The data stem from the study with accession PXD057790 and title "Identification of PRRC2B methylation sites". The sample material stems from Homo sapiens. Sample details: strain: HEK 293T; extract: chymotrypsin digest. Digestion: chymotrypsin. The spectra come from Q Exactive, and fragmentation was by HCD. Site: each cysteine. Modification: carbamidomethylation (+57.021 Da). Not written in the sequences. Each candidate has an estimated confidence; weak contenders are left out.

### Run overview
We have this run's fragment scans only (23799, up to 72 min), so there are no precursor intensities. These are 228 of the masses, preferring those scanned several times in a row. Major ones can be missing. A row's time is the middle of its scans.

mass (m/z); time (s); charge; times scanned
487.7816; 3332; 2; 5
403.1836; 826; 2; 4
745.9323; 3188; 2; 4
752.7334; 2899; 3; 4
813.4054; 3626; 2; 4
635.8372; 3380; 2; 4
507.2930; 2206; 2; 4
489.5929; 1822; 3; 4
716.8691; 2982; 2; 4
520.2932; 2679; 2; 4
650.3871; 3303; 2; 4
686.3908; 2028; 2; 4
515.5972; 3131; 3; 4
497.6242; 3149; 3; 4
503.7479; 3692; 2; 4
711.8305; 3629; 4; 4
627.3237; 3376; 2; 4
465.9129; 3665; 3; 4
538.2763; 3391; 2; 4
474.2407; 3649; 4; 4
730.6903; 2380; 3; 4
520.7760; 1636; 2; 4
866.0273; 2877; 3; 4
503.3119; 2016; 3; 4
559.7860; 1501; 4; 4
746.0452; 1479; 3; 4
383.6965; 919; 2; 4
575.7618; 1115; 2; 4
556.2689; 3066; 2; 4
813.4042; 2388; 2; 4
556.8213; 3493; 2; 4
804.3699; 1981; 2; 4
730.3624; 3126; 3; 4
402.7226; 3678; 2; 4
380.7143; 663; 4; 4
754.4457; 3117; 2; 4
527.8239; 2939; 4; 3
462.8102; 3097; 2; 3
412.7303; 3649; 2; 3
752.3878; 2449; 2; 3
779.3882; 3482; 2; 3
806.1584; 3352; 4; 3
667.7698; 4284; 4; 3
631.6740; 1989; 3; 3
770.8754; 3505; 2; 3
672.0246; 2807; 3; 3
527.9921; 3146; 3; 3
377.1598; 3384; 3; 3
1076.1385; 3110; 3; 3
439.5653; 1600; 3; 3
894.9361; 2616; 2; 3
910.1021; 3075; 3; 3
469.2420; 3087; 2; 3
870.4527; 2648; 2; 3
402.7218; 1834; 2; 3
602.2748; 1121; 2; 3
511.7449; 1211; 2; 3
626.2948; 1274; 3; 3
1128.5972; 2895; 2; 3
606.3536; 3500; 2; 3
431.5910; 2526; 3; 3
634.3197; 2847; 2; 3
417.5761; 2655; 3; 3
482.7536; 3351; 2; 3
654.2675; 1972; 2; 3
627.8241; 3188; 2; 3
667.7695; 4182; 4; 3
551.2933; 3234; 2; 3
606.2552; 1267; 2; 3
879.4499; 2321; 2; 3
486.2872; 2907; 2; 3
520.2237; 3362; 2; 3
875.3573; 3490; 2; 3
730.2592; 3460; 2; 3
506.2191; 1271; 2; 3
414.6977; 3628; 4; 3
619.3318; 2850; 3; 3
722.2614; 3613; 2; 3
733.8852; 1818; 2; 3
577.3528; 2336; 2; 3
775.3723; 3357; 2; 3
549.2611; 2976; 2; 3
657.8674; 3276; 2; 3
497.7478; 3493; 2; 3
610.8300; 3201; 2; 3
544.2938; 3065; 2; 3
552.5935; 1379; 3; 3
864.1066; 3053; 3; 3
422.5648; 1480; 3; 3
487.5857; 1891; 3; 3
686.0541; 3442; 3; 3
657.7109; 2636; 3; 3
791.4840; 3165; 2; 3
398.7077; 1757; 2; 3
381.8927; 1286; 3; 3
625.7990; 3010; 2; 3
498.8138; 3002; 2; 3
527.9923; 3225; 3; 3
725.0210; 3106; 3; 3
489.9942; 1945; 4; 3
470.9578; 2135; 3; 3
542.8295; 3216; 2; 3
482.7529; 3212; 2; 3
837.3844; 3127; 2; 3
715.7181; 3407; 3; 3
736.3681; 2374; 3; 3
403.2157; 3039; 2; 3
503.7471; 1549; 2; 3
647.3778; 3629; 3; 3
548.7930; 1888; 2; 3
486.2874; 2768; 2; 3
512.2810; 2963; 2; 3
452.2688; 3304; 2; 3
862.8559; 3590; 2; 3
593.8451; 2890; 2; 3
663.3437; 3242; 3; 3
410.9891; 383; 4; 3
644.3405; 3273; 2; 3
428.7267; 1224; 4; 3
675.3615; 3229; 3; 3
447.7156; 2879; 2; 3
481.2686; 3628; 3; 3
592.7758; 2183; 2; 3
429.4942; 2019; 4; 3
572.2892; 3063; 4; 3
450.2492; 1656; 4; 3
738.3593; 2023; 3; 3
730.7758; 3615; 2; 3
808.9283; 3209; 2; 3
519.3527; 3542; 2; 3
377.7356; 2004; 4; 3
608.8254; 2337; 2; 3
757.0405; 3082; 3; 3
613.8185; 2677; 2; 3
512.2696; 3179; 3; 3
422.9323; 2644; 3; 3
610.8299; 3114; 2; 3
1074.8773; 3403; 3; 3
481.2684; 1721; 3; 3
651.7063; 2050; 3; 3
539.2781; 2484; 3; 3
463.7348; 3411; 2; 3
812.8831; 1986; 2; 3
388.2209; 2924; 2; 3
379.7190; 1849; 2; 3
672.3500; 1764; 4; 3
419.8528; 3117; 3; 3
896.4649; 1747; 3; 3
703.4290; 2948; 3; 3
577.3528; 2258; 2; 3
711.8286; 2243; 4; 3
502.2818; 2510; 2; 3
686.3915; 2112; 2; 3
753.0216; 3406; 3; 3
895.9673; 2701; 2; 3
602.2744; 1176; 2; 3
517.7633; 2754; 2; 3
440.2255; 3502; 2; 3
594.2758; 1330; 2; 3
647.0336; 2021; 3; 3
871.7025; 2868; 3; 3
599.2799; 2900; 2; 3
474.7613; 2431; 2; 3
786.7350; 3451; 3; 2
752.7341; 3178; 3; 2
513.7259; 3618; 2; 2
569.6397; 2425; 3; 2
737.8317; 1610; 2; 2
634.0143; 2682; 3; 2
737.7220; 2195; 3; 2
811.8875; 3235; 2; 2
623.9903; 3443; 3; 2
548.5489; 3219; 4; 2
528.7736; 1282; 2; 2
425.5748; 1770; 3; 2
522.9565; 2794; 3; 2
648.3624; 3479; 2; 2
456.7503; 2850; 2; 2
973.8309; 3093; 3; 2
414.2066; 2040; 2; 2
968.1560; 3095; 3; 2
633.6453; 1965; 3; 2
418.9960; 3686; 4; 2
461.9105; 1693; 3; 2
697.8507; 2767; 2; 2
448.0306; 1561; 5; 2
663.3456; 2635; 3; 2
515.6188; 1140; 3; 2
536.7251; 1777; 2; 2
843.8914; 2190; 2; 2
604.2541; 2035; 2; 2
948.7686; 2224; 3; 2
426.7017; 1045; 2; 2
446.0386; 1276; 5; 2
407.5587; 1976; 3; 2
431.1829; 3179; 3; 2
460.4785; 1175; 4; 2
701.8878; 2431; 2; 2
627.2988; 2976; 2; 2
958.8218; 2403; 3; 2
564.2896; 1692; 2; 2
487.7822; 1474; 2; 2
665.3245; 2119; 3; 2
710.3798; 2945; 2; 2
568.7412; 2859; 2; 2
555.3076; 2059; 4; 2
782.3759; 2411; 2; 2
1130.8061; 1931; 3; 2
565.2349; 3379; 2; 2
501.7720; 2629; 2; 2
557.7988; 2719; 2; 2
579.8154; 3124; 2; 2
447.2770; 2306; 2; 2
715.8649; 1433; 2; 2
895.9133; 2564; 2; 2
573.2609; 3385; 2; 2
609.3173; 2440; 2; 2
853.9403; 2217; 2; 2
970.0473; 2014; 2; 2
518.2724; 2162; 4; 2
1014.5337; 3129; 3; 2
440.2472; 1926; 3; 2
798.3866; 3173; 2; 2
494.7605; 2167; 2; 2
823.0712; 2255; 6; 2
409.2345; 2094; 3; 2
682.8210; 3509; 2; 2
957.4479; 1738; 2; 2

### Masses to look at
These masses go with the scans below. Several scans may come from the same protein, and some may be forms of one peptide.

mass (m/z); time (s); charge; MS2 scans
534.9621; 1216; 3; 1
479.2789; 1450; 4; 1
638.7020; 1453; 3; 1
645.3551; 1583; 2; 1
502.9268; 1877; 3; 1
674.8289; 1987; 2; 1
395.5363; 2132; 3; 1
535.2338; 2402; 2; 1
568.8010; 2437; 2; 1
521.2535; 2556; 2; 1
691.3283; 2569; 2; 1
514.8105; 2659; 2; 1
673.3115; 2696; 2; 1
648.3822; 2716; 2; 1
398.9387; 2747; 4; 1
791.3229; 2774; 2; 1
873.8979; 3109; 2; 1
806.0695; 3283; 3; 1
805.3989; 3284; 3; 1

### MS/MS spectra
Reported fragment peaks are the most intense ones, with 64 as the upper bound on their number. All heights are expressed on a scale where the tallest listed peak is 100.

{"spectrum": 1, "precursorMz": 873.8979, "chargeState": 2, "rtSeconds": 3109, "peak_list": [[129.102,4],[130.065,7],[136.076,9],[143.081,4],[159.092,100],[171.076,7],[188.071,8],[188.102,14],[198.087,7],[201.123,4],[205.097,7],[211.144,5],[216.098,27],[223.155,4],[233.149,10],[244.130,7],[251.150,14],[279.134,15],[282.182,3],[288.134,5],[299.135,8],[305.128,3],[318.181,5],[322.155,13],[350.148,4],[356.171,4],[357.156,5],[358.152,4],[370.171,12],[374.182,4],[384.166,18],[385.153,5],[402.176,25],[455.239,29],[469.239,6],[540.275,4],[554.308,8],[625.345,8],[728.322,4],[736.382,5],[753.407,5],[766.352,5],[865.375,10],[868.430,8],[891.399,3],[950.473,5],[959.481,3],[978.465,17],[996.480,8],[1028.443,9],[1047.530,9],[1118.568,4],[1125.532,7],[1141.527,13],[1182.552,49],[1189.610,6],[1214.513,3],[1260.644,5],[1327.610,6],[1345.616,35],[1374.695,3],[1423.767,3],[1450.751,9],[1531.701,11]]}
Hits:
  NTWYGEQDQAVHLW (high)
Fragment ions:
136.076 immonium Y
159.092 immonium W
188.102 a2
198.087 b2-H2O
205.097 y1
216.098 b2
223.155 internal HL-CO
251.150 internal HL
288.134 internal TW
318.181 y2
322.155 internal WY-CO
350.148 internal WY
374.182 a3
384.166 b3-H2O
385.153 b3-NH3
402.176 b3
455.239 y3
554.308 y4
625.345 y5
736.382 y6-NH3
753.407 y6
766.352 y12(2+)
865.375 precursor-NH3(2+)
868.430 y7
1125.532 y9
1182.552 y10
1327.610 y11-H2O
1345.616 y11
1531.701 y12

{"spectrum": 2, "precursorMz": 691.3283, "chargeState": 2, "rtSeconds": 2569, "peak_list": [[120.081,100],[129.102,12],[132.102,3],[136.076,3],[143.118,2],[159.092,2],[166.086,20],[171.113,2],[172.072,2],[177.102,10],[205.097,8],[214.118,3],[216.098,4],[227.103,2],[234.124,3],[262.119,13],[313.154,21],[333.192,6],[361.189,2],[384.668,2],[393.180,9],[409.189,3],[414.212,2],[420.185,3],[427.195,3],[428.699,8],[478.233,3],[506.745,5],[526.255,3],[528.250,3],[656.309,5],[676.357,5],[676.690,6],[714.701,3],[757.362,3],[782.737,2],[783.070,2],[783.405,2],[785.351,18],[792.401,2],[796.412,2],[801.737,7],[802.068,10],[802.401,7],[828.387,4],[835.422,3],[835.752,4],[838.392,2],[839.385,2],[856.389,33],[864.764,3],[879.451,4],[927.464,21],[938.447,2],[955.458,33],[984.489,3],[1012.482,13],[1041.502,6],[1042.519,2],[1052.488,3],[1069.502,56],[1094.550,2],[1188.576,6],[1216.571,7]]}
Hits:
  RQENQEAVGGFF (high)
Fragment ions:
120.081 immonium F
143.118 internal AV-CO
166.086 y1
171.113 internal AV
177.102 internal GF-CO
205.097 internal GF
214.118 internal VGG
262.119 internal GGF
313.154 y2
361.189 internal VGGF
384.668 b6-NH3(2+)
393.180 b6(2+)
409.189 y4-H2O
414.212 b3
420.185 b7-NH3(2+)
427.195 y4
428.699 b7(2+)
478.233 b8(2+)
506.745 b9(2+)
528.250 b4
656.309 b5
757.362 a6
785.351 b6
856.389 b7
927.464 a8
955.458 b8
984.489 a9
1012.482 b9
1041.502 a10
1069.502 b10
1188.576 a11
1216.571 b11

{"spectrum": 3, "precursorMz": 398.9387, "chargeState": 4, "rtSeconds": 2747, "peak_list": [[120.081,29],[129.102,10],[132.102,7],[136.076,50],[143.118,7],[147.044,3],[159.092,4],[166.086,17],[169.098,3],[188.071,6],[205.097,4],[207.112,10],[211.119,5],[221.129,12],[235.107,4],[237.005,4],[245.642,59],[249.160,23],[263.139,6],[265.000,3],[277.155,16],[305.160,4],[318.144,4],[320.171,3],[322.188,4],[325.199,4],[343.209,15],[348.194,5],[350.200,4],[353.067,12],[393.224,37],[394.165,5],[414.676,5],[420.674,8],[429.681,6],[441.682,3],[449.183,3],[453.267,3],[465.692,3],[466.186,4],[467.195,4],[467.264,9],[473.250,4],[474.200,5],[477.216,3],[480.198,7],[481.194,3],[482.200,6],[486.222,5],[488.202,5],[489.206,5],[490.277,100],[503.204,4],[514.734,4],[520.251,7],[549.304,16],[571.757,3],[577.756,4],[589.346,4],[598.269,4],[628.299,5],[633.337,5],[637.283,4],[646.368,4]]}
Hits: none found

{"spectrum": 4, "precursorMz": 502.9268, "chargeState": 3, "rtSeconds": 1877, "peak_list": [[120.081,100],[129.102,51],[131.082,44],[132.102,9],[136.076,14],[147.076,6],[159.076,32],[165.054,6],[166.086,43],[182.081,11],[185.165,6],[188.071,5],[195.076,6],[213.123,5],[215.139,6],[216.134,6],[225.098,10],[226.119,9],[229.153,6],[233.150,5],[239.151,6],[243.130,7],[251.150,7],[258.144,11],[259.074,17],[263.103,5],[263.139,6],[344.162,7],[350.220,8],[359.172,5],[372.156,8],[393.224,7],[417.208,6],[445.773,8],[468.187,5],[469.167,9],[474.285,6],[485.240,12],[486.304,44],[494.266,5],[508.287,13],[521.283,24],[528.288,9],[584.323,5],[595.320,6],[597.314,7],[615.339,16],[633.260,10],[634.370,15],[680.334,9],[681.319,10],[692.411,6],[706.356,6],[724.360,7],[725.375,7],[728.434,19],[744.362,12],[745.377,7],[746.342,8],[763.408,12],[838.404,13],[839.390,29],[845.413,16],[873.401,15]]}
Hits:
  VRNASSEEIQRAF (high)
Fragment ions:
120.081 b2-NH3(2+)
166.086 y1
239.151 b2-NH3
393.224 y3
485.240 b9-NH3(2+)
521.283 y4
528.288 b5
597.314 b6-H2O
634.370 y5
744.362 b7
763.408 y6
845.413 a8
873.401 b8

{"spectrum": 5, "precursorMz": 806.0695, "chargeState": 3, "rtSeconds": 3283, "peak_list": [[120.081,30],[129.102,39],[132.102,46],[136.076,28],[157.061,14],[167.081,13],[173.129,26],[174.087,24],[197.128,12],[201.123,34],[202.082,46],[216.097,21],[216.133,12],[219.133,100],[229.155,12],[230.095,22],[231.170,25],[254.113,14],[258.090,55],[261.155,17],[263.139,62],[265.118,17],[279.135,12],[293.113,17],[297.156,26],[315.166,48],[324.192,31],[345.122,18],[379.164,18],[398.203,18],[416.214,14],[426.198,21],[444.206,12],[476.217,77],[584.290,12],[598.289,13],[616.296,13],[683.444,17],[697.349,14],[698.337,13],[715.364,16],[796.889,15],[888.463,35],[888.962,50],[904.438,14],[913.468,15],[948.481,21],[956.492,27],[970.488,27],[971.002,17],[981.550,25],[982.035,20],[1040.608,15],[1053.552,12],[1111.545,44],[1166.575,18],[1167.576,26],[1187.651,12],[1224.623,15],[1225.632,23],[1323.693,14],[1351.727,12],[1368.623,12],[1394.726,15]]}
Hits:
  NSLTEAVLPKLHLDEDYPCSL with an M+2 precursor (high)
Fragment ions:
132.102 y1
136.076 immonium Y
174.087 a2
201.123 y2-H2O
202.082 b2
219.133 y2
297.156 b3-H2O
315.166 b3
345.122 internal PCS
379.164 y3
398.203 b4-H2O
416.214 b4
476.217 y4
598.289 b6-H2O
616.296 b6
697.349 b7-H2O
698.337 b7-NH3
715.364 b7
888.463 b16(2+)
888.962 b16(2+) 13C

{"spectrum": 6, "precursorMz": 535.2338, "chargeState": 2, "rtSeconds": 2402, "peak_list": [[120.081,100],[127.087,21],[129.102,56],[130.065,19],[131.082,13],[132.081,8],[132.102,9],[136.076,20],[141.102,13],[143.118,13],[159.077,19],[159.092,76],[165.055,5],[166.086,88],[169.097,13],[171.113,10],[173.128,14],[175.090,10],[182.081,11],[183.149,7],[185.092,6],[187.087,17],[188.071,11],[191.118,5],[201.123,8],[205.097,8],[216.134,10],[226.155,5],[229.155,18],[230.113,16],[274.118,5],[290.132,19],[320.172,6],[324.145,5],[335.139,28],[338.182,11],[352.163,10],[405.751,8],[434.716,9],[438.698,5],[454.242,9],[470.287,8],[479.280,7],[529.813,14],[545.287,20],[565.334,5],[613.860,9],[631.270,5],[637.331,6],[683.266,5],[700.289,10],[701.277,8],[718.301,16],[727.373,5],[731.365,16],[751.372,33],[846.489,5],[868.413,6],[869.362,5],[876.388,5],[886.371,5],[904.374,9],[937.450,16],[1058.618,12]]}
Hits:
  SKDNEGSWF (fairly high)
Fragment ions:
120.081 immonium F
159.092 immonium W
166.086 y1
216.134 b2
352.163 y2
631.270 b6
700.289 b7-H2O
701.277 b7-NH3
718.301 b7
876.388 a8
886.371 b8-H2O
904.374 b8

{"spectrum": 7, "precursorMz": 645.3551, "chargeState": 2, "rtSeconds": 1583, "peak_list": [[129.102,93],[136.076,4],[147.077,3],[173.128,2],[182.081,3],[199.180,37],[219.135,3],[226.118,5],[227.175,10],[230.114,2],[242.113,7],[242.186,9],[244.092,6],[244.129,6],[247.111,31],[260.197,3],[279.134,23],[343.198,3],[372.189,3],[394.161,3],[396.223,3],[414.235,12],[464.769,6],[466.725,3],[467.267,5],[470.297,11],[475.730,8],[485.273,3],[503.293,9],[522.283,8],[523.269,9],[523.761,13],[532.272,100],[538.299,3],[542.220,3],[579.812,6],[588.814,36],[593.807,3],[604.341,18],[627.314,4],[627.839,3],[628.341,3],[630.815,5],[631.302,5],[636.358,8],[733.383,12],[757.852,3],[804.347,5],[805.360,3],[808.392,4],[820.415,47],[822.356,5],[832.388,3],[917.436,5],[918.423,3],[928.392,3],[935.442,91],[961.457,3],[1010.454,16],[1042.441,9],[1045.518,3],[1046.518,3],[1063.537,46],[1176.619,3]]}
Hits:
  LLKDSETSQRL (high)
Fragment ions:
199.180 a2
227.175 b2
242.186 internal LK
244.129 internal KD
470.297 b4
503.293 y4
523.269 y9-H2O(2+)
523.761 y9-NH3(2+)
532.272 y9(2+)
579.812 b10(2+)
588.814 y10(2+)
604.341 y5
733.383 y6
820.415 y7
917.436 y8-H2O
918.423 y8-NH3
935.442 y8
1045.518 y9-H2O
1046.518 y9-NH3
1063.537 y9
1176.619 y10

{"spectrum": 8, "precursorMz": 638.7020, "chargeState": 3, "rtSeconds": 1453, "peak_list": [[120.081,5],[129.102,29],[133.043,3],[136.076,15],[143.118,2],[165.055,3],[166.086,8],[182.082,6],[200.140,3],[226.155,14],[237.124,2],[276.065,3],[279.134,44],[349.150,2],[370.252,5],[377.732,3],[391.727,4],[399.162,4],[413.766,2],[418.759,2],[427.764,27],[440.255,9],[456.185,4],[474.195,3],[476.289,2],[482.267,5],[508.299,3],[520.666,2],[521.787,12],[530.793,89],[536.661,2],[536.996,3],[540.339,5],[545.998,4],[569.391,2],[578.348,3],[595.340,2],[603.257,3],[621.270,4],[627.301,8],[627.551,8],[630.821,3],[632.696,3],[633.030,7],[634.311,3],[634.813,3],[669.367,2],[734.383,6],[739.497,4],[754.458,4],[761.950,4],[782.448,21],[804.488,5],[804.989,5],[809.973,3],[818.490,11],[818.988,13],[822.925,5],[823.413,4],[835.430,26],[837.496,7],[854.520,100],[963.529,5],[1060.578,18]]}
Hits:
  RKGVKAVDPKTGREIPY (high)
Fragment ions:
136.076 immonium Y
182.082 y1
200.140 internal KA
226.155 internal PK
279.134 y2
370.252 b7(2+)
418.759 b8-H2O(2+)
427.764 b8(2+)
476.289 b9(2+)
482.267 y8(2+)
521.787 y9-H2O(2+)
530.793 y9(2+)
540.339 b10(2+)
569.391 b5
632.696 precursor-H2O(3+)
633.030 precursor-NH3(3+)
669.367 internal PKTGRE
734.383 y6
739.497 b7
761.950 b14(2+)
809.973 b15-NH3(2+)
818.490 b15(2+)
818.988 b15(2+) 13C
835.430 y7
837.496 b8-NH3
854.520 b8
963.529 y8
1060.578 y9

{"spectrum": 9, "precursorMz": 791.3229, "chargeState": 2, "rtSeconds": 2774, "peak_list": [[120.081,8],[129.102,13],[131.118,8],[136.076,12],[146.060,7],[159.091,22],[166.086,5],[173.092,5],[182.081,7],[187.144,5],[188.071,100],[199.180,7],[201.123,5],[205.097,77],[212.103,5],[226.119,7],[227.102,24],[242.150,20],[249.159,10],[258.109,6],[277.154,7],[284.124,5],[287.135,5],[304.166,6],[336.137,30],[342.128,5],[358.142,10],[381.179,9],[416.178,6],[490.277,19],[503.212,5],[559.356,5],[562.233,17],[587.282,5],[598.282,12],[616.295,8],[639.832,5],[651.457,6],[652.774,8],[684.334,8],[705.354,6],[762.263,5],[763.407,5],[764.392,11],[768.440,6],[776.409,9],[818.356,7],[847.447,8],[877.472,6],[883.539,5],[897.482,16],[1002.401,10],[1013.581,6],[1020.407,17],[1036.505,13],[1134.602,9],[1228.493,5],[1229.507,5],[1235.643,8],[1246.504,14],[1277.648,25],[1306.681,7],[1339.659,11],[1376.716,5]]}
Hits:
  TGQESLSDSDPEMW (high)
Fragment ions:
159.091 immonium W
205.097 y1
287.135 b3
336.137 y2
342.128 internal DPE
358.142 internal PEM
416.178 b4
503.212 b5
562.233 y4
598.282 b6-H2O
616.295 b6
818.356 b8
1002.401 b10-H2O
1020.407 b10
1228.493 b12-H2O
1246.504 b12

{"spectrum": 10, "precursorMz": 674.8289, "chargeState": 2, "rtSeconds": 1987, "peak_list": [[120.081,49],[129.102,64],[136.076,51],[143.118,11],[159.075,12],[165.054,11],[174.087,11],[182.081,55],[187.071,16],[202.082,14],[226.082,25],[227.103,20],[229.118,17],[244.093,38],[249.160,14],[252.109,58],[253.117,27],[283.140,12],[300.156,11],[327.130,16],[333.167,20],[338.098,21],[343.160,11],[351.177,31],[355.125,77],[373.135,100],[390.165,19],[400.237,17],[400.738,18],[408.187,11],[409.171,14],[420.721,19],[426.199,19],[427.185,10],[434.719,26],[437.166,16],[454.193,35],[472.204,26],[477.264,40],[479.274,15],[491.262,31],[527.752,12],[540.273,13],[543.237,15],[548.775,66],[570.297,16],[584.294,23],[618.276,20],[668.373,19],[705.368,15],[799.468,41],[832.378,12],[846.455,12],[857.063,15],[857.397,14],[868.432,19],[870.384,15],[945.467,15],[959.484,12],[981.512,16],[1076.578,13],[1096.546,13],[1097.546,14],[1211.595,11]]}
Hits:
  HNVKPEYLDAY (high)
Fragment ions:
136.076 immonium Y
182.081 y1
252.109 b2
253.117 y2
300.156 internal LDA
333.167 b3-H2O
351.177 b3
390.165 internal PEY
434.719 b7(2+)
479.274 b4
491.262 b8(2+)
540.273 y9-H2O(2+)
548.775 b9(2+)
584.294 b10(2+)
618.276 internal PEYLD
705.368 b6
868.432 b7
870.384 y7
981.512 b8
1096.546 b9
1097.546 y9
1211.595 y10

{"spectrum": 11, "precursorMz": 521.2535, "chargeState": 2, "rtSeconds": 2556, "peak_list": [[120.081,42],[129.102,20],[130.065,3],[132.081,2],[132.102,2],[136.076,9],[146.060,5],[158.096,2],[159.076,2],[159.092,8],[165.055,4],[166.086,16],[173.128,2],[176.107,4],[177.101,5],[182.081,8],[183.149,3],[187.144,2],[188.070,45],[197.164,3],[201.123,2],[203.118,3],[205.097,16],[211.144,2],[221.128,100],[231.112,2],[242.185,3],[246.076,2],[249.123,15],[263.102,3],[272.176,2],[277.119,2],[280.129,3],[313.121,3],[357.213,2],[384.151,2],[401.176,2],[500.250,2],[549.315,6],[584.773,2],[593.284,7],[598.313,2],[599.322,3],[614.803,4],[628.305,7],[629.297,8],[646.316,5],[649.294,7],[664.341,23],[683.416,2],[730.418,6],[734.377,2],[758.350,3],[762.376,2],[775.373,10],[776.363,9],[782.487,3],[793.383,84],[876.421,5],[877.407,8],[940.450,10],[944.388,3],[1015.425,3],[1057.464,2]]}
Hits:
  TFEDRINF (high)
Fragment ions:
120.081 immonium F
166.086 y1
221.128 a2
231.112 b2-H2O
249.123 b2
263.102 y2-NH3
277.119 internal FE
280.129 y2
401.176 internal EDR
549.315 y4
649.294 b5
664.341 y5
762.376 b6
775.373 y6-H2O
776.363 y6-NH3
793.383 y6
876.421 b7
940.450 y7

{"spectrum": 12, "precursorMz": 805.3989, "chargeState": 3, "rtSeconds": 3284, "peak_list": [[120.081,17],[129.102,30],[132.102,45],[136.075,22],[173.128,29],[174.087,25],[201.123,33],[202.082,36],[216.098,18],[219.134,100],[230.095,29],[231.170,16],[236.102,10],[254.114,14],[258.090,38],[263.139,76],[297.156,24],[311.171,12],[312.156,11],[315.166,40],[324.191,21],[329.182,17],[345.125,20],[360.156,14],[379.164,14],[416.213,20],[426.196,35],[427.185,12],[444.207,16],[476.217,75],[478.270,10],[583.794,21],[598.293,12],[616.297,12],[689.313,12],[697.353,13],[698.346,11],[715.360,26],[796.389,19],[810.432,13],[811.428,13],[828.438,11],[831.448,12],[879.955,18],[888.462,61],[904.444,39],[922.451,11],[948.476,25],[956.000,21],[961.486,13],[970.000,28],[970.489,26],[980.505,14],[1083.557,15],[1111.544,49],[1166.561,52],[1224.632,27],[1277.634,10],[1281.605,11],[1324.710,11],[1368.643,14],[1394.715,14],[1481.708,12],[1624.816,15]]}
Hits:
  NSLTEAVLPKLHLDEDYPCSL (high)
Fragment ions:
132.102 y1
136.075 immonium Y
174.087 a2
201.123 y2-H2O
202.082 b2
219.134 y2
230.095 internal PC-CO
258.090 internal PC
297.156 b3-H2O
315.166 b3
345.125 internal PCS
379.164 y3
416.213 b4
476.217 y4
616.297 b6
697.353 b7-H2O
715.360 b7
810.432 b8-H2O
828.438 b8
879.955 b16-NH3(2+)
888.462 b16(2+)
961.486 b17-NH3(2+)
970.000 b17(2+)

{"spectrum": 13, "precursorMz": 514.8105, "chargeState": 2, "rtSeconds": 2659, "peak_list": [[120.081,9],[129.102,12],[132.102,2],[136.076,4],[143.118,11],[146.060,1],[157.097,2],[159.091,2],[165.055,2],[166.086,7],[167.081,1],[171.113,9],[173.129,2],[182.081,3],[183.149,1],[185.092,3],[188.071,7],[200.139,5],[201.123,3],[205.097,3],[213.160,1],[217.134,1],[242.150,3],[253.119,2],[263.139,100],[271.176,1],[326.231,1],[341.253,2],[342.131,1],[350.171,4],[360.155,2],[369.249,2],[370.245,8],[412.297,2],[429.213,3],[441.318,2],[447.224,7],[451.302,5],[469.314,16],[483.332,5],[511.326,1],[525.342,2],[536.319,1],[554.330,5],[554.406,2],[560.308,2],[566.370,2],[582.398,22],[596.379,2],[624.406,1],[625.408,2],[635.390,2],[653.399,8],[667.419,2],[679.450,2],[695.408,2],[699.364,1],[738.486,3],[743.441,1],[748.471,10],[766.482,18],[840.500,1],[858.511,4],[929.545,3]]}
Hits:
  VAAKVIPSPF (high)
Fragment ions:
120.081 immonium F
143.118 a2
157.097 internal PS-CO
166.086 y1
167.081 internal PS-H2O
171.113 b2
185.092 internal PS
200.139 internal AK
213.160 internal VI
242.150 b3
263.139 y2
271.176 internal AAK
341.253 internal KVI
350.171 y3
370.245 b4
429.213 y4-H2O
441.318 a5
447.224 y4
451.302 b5-H2O
469.314 b5
554.406 a6
560.308 y5
582.398 b6
679.450 b7
738.486 a8
748.471 b8-H2O
766.482 b8
840.500 y8-H2O
858.511 y8
929.545 y9

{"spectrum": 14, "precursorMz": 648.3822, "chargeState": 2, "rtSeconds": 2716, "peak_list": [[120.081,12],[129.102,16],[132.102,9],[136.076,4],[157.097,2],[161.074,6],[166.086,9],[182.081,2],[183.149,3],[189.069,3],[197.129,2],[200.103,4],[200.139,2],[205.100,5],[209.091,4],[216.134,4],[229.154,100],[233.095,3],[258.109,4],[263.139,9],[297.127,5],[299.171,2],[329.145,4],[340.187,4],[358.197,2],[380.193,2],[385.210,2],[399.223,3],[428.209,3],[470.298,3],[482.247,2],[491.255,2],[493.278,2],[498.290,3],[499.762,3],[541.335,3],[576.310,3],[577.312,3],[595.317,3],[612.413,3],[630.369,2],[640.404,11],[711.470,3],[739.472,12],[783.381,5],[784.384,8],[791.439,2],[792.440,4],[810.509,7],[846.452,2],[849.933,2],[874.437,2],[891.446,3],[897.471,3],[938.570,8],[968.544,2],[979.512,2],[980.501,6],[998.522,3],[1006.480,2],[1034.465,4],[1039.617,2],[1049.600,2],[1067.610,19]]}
Hits:
  KILDAVVAQEPL (high)
Fragment ions:
132.102 y1
200.103 internal AQ
229.154 y2
258.109 internal QE
299.171 internal VAQ
329.145 internal AQE
340.187 y3-H2O
358.197 y3
385.210 internal DAVV
399.223 internal LDAV
470.298 b4
541.335 b5
612.413 a6
640.404 b6
739.472 b7
810.509 b8
938.570 b9
1039.617 a10
1049.600 b10-H2O
1067.610 b10

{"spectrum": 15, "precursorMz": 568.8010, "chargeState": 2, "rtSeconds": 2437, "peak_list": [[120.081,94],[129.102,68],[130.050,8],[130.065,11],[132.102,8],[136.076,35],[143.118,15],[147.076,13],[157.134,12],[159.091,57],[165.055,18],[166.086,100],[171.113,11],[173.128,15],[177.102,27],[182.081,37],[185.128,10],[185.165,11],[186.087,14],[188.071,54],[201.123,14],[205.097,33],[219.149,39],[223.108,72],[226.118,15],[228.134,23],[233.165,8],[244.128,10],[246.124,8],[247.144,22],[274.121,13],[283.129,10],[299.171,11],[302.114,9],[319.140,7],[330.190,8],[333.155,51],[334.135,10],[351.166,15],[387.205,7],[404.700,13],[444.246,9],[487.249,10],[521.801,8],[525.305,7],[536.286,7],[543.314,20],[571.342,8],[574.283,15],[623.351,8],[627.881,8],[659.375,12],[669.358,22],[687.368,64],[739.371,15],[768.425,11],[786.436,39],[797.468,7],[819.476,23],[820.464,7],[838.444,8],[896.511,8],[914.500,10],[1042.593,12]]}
Hits:
  GSVKDSIVQGF (high)
Fragment ions:
120.081 immonium F
166.086 y1
205.097 y2-H2O
223.108 y2
226.118 b3-H2O
244.128 b3
333.155 y3-H2O
351.166 y3
444.246 internal KDSI
487.249 b5
574.283 b6
659.375 a7
669.358 b7-H2O
687.368 b7
768.425 b8-H2O
786.436 b8
914.500 b9

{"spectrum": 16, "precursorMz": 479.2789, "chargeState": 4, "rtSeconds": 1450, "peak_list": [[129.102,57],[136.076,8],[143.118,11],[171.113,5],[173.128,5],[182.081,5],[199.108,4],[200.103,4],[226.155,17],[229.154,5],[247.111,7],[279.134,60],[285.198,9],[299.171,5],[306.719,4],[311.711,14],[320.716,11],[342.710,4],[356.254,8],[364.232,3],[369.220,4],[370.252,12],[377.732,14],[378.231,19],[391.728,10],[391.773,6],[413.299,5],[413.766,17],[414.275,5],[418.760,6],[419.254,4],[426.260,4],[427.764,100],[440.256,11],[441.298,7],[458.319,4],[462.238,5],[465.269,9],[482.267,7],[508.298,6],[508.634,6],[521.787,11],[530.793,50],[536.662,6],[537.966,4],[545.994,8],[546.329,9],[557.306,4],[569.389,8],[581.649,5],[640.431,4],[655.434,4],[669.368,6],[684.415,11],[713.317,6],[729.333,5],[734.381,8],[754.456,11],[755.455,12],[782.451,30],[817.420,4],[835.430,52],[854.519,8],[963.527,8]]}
The same neutral mass as scan 8, in a different charge state and at about the same time. The peaks in common include that scan's b8(2+), y1, y2, y6, y7, y8, y8(2+) and y9(2+).
Hits:
  RKGVKAVDPKTGREIPY (high)
Fragment ions:
136.076 immonium Y
143.118 internal AV-CO
171.113 internal AV
182.081 y1
226.155 internal PK
279.134 y2
311.711 b6-H2O(2+)
320.716 b6(2+)
370.252 b7(2+)
413.299 a4
418.760 b8-H2O(2+)
419.254 b8-NH3(2+)
427.764 b8(2+)
440.256 y16(4+)
441.298 b4
482.267 y8(2+)
508.298 b14(3+)
508.634 b14(3+) 13C
521.787 y9-H2O(2+)
530.793 y9(2+)
545.994 b15(3+)
546.329 b15(3+) 13C
569.389 b5
640.431 b6
669.368 internal PKTGRE
734.381 y6
817.420 y7-H2O
835.430 y7
854.519 b8
963.527 y8

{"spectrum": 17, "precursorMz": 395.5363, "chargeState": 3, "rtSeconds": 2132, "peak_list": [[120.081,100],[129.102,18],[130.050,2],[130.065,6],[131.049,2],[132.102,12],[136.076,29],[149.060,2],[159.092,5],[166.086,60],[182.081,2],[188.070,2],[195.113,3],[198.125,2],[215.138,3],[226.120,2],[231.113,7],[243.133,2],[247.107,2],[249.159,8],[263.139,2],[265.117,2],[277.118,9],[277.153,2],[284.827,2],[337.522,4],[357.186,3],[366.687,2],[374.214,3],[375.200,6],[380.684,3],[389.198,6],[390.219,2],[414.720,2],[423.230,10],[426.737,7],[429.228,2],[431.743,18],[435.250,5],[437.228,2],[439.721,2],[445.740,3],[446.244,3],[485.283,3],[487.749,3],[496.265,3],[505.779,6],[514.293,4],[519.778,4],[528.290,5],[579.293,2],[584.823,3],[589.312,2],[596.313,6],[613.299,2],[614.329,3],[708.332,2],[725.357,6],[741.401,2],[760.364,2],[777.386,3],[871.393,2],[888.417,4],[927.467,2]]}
Hits:
  KNNKEYLEF (high)
Fragment ions:
120.081 immonium F
136.076 immonium Y
166.086 y1
215.138 internal LE-CO
226.120 b2-NH3
243.133 internal LE
249.159 internal YL-CO
277.118 y2-H2O
277.153 internal YL
357.186 b3
380.684 b6-NH3(2+)
389.198 b6(2+)
437.228 b7-NH3(2+)
445.740 b7(2+)
446.244 b7(2+) 13C
485.283 b4
596.313 b5-H2O
614.329 b5
760.364 b6-NH3
777.386 b6

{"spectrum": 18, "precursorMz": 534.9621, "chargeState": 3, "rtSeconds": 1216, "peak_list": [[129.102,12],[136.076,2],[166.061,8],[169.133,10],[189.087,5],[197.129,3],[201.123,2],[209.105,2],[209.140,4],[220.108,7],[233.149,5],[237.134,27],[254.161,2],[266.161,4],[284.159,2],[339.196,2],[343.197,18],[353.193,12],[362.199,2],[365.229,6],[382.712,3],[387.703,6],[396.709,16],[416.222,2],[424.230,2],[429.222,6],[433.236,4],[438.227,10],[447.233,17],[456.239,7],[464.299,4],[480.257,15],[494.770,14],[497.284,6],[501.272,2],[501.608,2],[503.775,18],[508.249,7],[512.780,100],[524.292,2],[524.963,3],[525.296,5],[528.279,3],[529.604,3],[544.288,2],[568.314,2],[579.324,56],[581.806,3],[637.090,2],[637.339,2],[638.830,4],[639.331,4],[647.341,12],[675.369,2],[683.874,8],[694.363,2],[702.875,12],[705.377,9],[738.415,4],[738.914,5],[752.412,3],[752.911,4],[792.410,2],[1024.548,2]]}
Hits:
  VHKVDPRKDAHSTL (high)
Fragment ions:
189.087 internal ST
209.105 internal AH
209.140 a2
233.149 y2
237.134 b2
254.161 internal PR
266.161 internal HK
343.197 internal KVD
365.229 b3
464.299 b4
480.257 internal HKVD
497.284 internal DPRK
503.775 y9-H2O(2+)
512.780 y9(2+)
528.279 y5
579.324 b5
683.874 y12(2+)
705.377 internal PRKDAH
752.412 y13(2+)
752.911 y13(2+) 13C
1024.548 y9

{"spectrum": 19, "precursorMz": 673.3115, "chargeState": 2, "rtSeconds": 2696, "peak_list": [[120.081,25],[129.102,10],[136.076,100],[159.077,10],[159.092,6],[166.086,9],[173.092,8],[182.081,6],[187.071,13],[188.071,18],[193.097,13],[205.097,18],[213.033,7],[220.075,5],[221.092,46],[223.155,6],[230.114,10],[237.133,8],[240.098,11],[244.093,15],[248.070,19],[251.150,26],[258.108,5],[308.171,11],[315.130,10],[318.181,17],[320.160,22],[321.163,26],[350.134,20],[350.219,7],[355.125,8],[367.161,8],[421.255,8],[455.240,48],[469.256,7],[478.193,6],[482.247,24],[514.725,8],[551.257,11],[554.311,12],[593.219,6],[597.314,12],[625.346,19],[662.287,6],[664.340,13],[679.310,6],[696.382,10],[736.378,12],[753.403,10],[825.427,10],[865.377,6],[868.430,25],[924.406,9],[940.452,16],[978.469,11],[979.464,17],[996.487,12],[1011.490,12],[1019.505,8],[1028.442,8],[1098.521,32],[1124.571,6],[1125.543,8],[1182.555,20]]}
Compared with scan 1, the neutral mass is about 401.17 Da lighter. Shared peaks include scan 1's y1, y2, y3, y4, y5, y6, y7 and y10.
Hits:
  YGEQDQAVHLW (high)
Fragment ions:
136.076 immonium Y
159.077 internal GE-CO
159.092 immonium W
187.071 internal GE
193.097 a2
205.097 y1
221.092 b2
223.155 internal HL-CO
230.114 internal EQ-CO
237.133 internal VH
240.098 internal EQ-H2O
244.093 internal QD
251.150 internal HL
258.108 internal EQ
308.171 internal AVH
315.130 internal GEQ
318.181 y2
350.134 b3
350.219 internal VHL
421.255 internal AVHL
455.240 y3
478.193 b4
514.725 b9(2+)
554.311 y4
593.219 b5
625.346 y5
736.378 y6-NH3
753.403 y6
868.430 y7
979.464 y8-NH3
996.487 y8
1028.442 b9
1182.555 y10

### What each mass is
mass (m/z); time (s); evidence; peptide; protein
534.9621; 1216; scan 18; VHKVDPRKDAHSTL; NIPSNAP1
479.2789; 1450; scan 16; RKGVKAVDPKTGREIPY; SHMT2
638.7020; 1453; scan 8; RKGVKAVDPKTGREIPY; SHMT2
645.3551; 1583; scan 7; LLKDSETSQRL; SHMT2
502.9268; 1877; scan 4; VRNASSEEIQRAF; NXF1
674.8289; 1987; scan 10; HNVKPEYLDAY; NIPSNAP1
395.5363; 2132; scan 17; KNNKEYLEF; NIPSNAP1
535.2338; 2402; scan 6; SKDNEGSWF; NIPSNAP1
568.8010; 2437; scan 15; GSVKDSIVQGF; EFTUD2
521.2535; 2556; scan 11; TFEDRINF; SHMT2
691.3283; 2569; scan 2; RQENQEAVGGFF; NIPSNAP1
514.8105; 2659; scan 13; VAAKVIPSPF; SHMT2
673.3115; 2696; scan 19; YGEQDQAVHLW; NIPSNAP1 (or a close relative)
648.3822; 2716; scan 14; KILDAVVAQEPL; EFTUD2
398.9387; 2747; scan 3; not assigned; -
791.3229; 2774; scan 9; TGQESLSDSDPEMW; SHMT2
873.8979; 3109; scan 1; NTWYGEQDQAVHLW; NIPSNAP1 (or a close relative)
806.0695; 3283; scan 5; NSLTEAVLPKLHLDEDYPCSL with an M+2 precursor; NIPSNAP1
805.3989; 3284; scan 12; NSLTEAVLPKLHLDEDYPCSL; NIPSNAP1

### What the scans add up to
- Scans 1, 2, 5, 6, 10, 12, 17, 18 and 19: 8 peptides of Protein NipSnap homolog 1 (NIPSNAP1, Q9BPW8). These scans cover residues 36-44, 49-62, 77-108, 113-126, 143-151 and 211-222 of its 284 residues. 2 of the peptides could also come from a close relative.
- Scans 7, 8, 9, 11, 13 and 16: 5 peptides of Serine hydroxymethyltransferase, mitochondrial (SHMT2, P34897). These scans cover residues 44-57, 259-268, 293-317 and 472-482 of its 504 residues.
- Scans 14 and 15: 2 peptides of 116 kDa U5 small nuclear ribonucleoprotein component (EFTUD2, Q15029). These scans cover residues 760-770 and 790-801 of its 972 residues.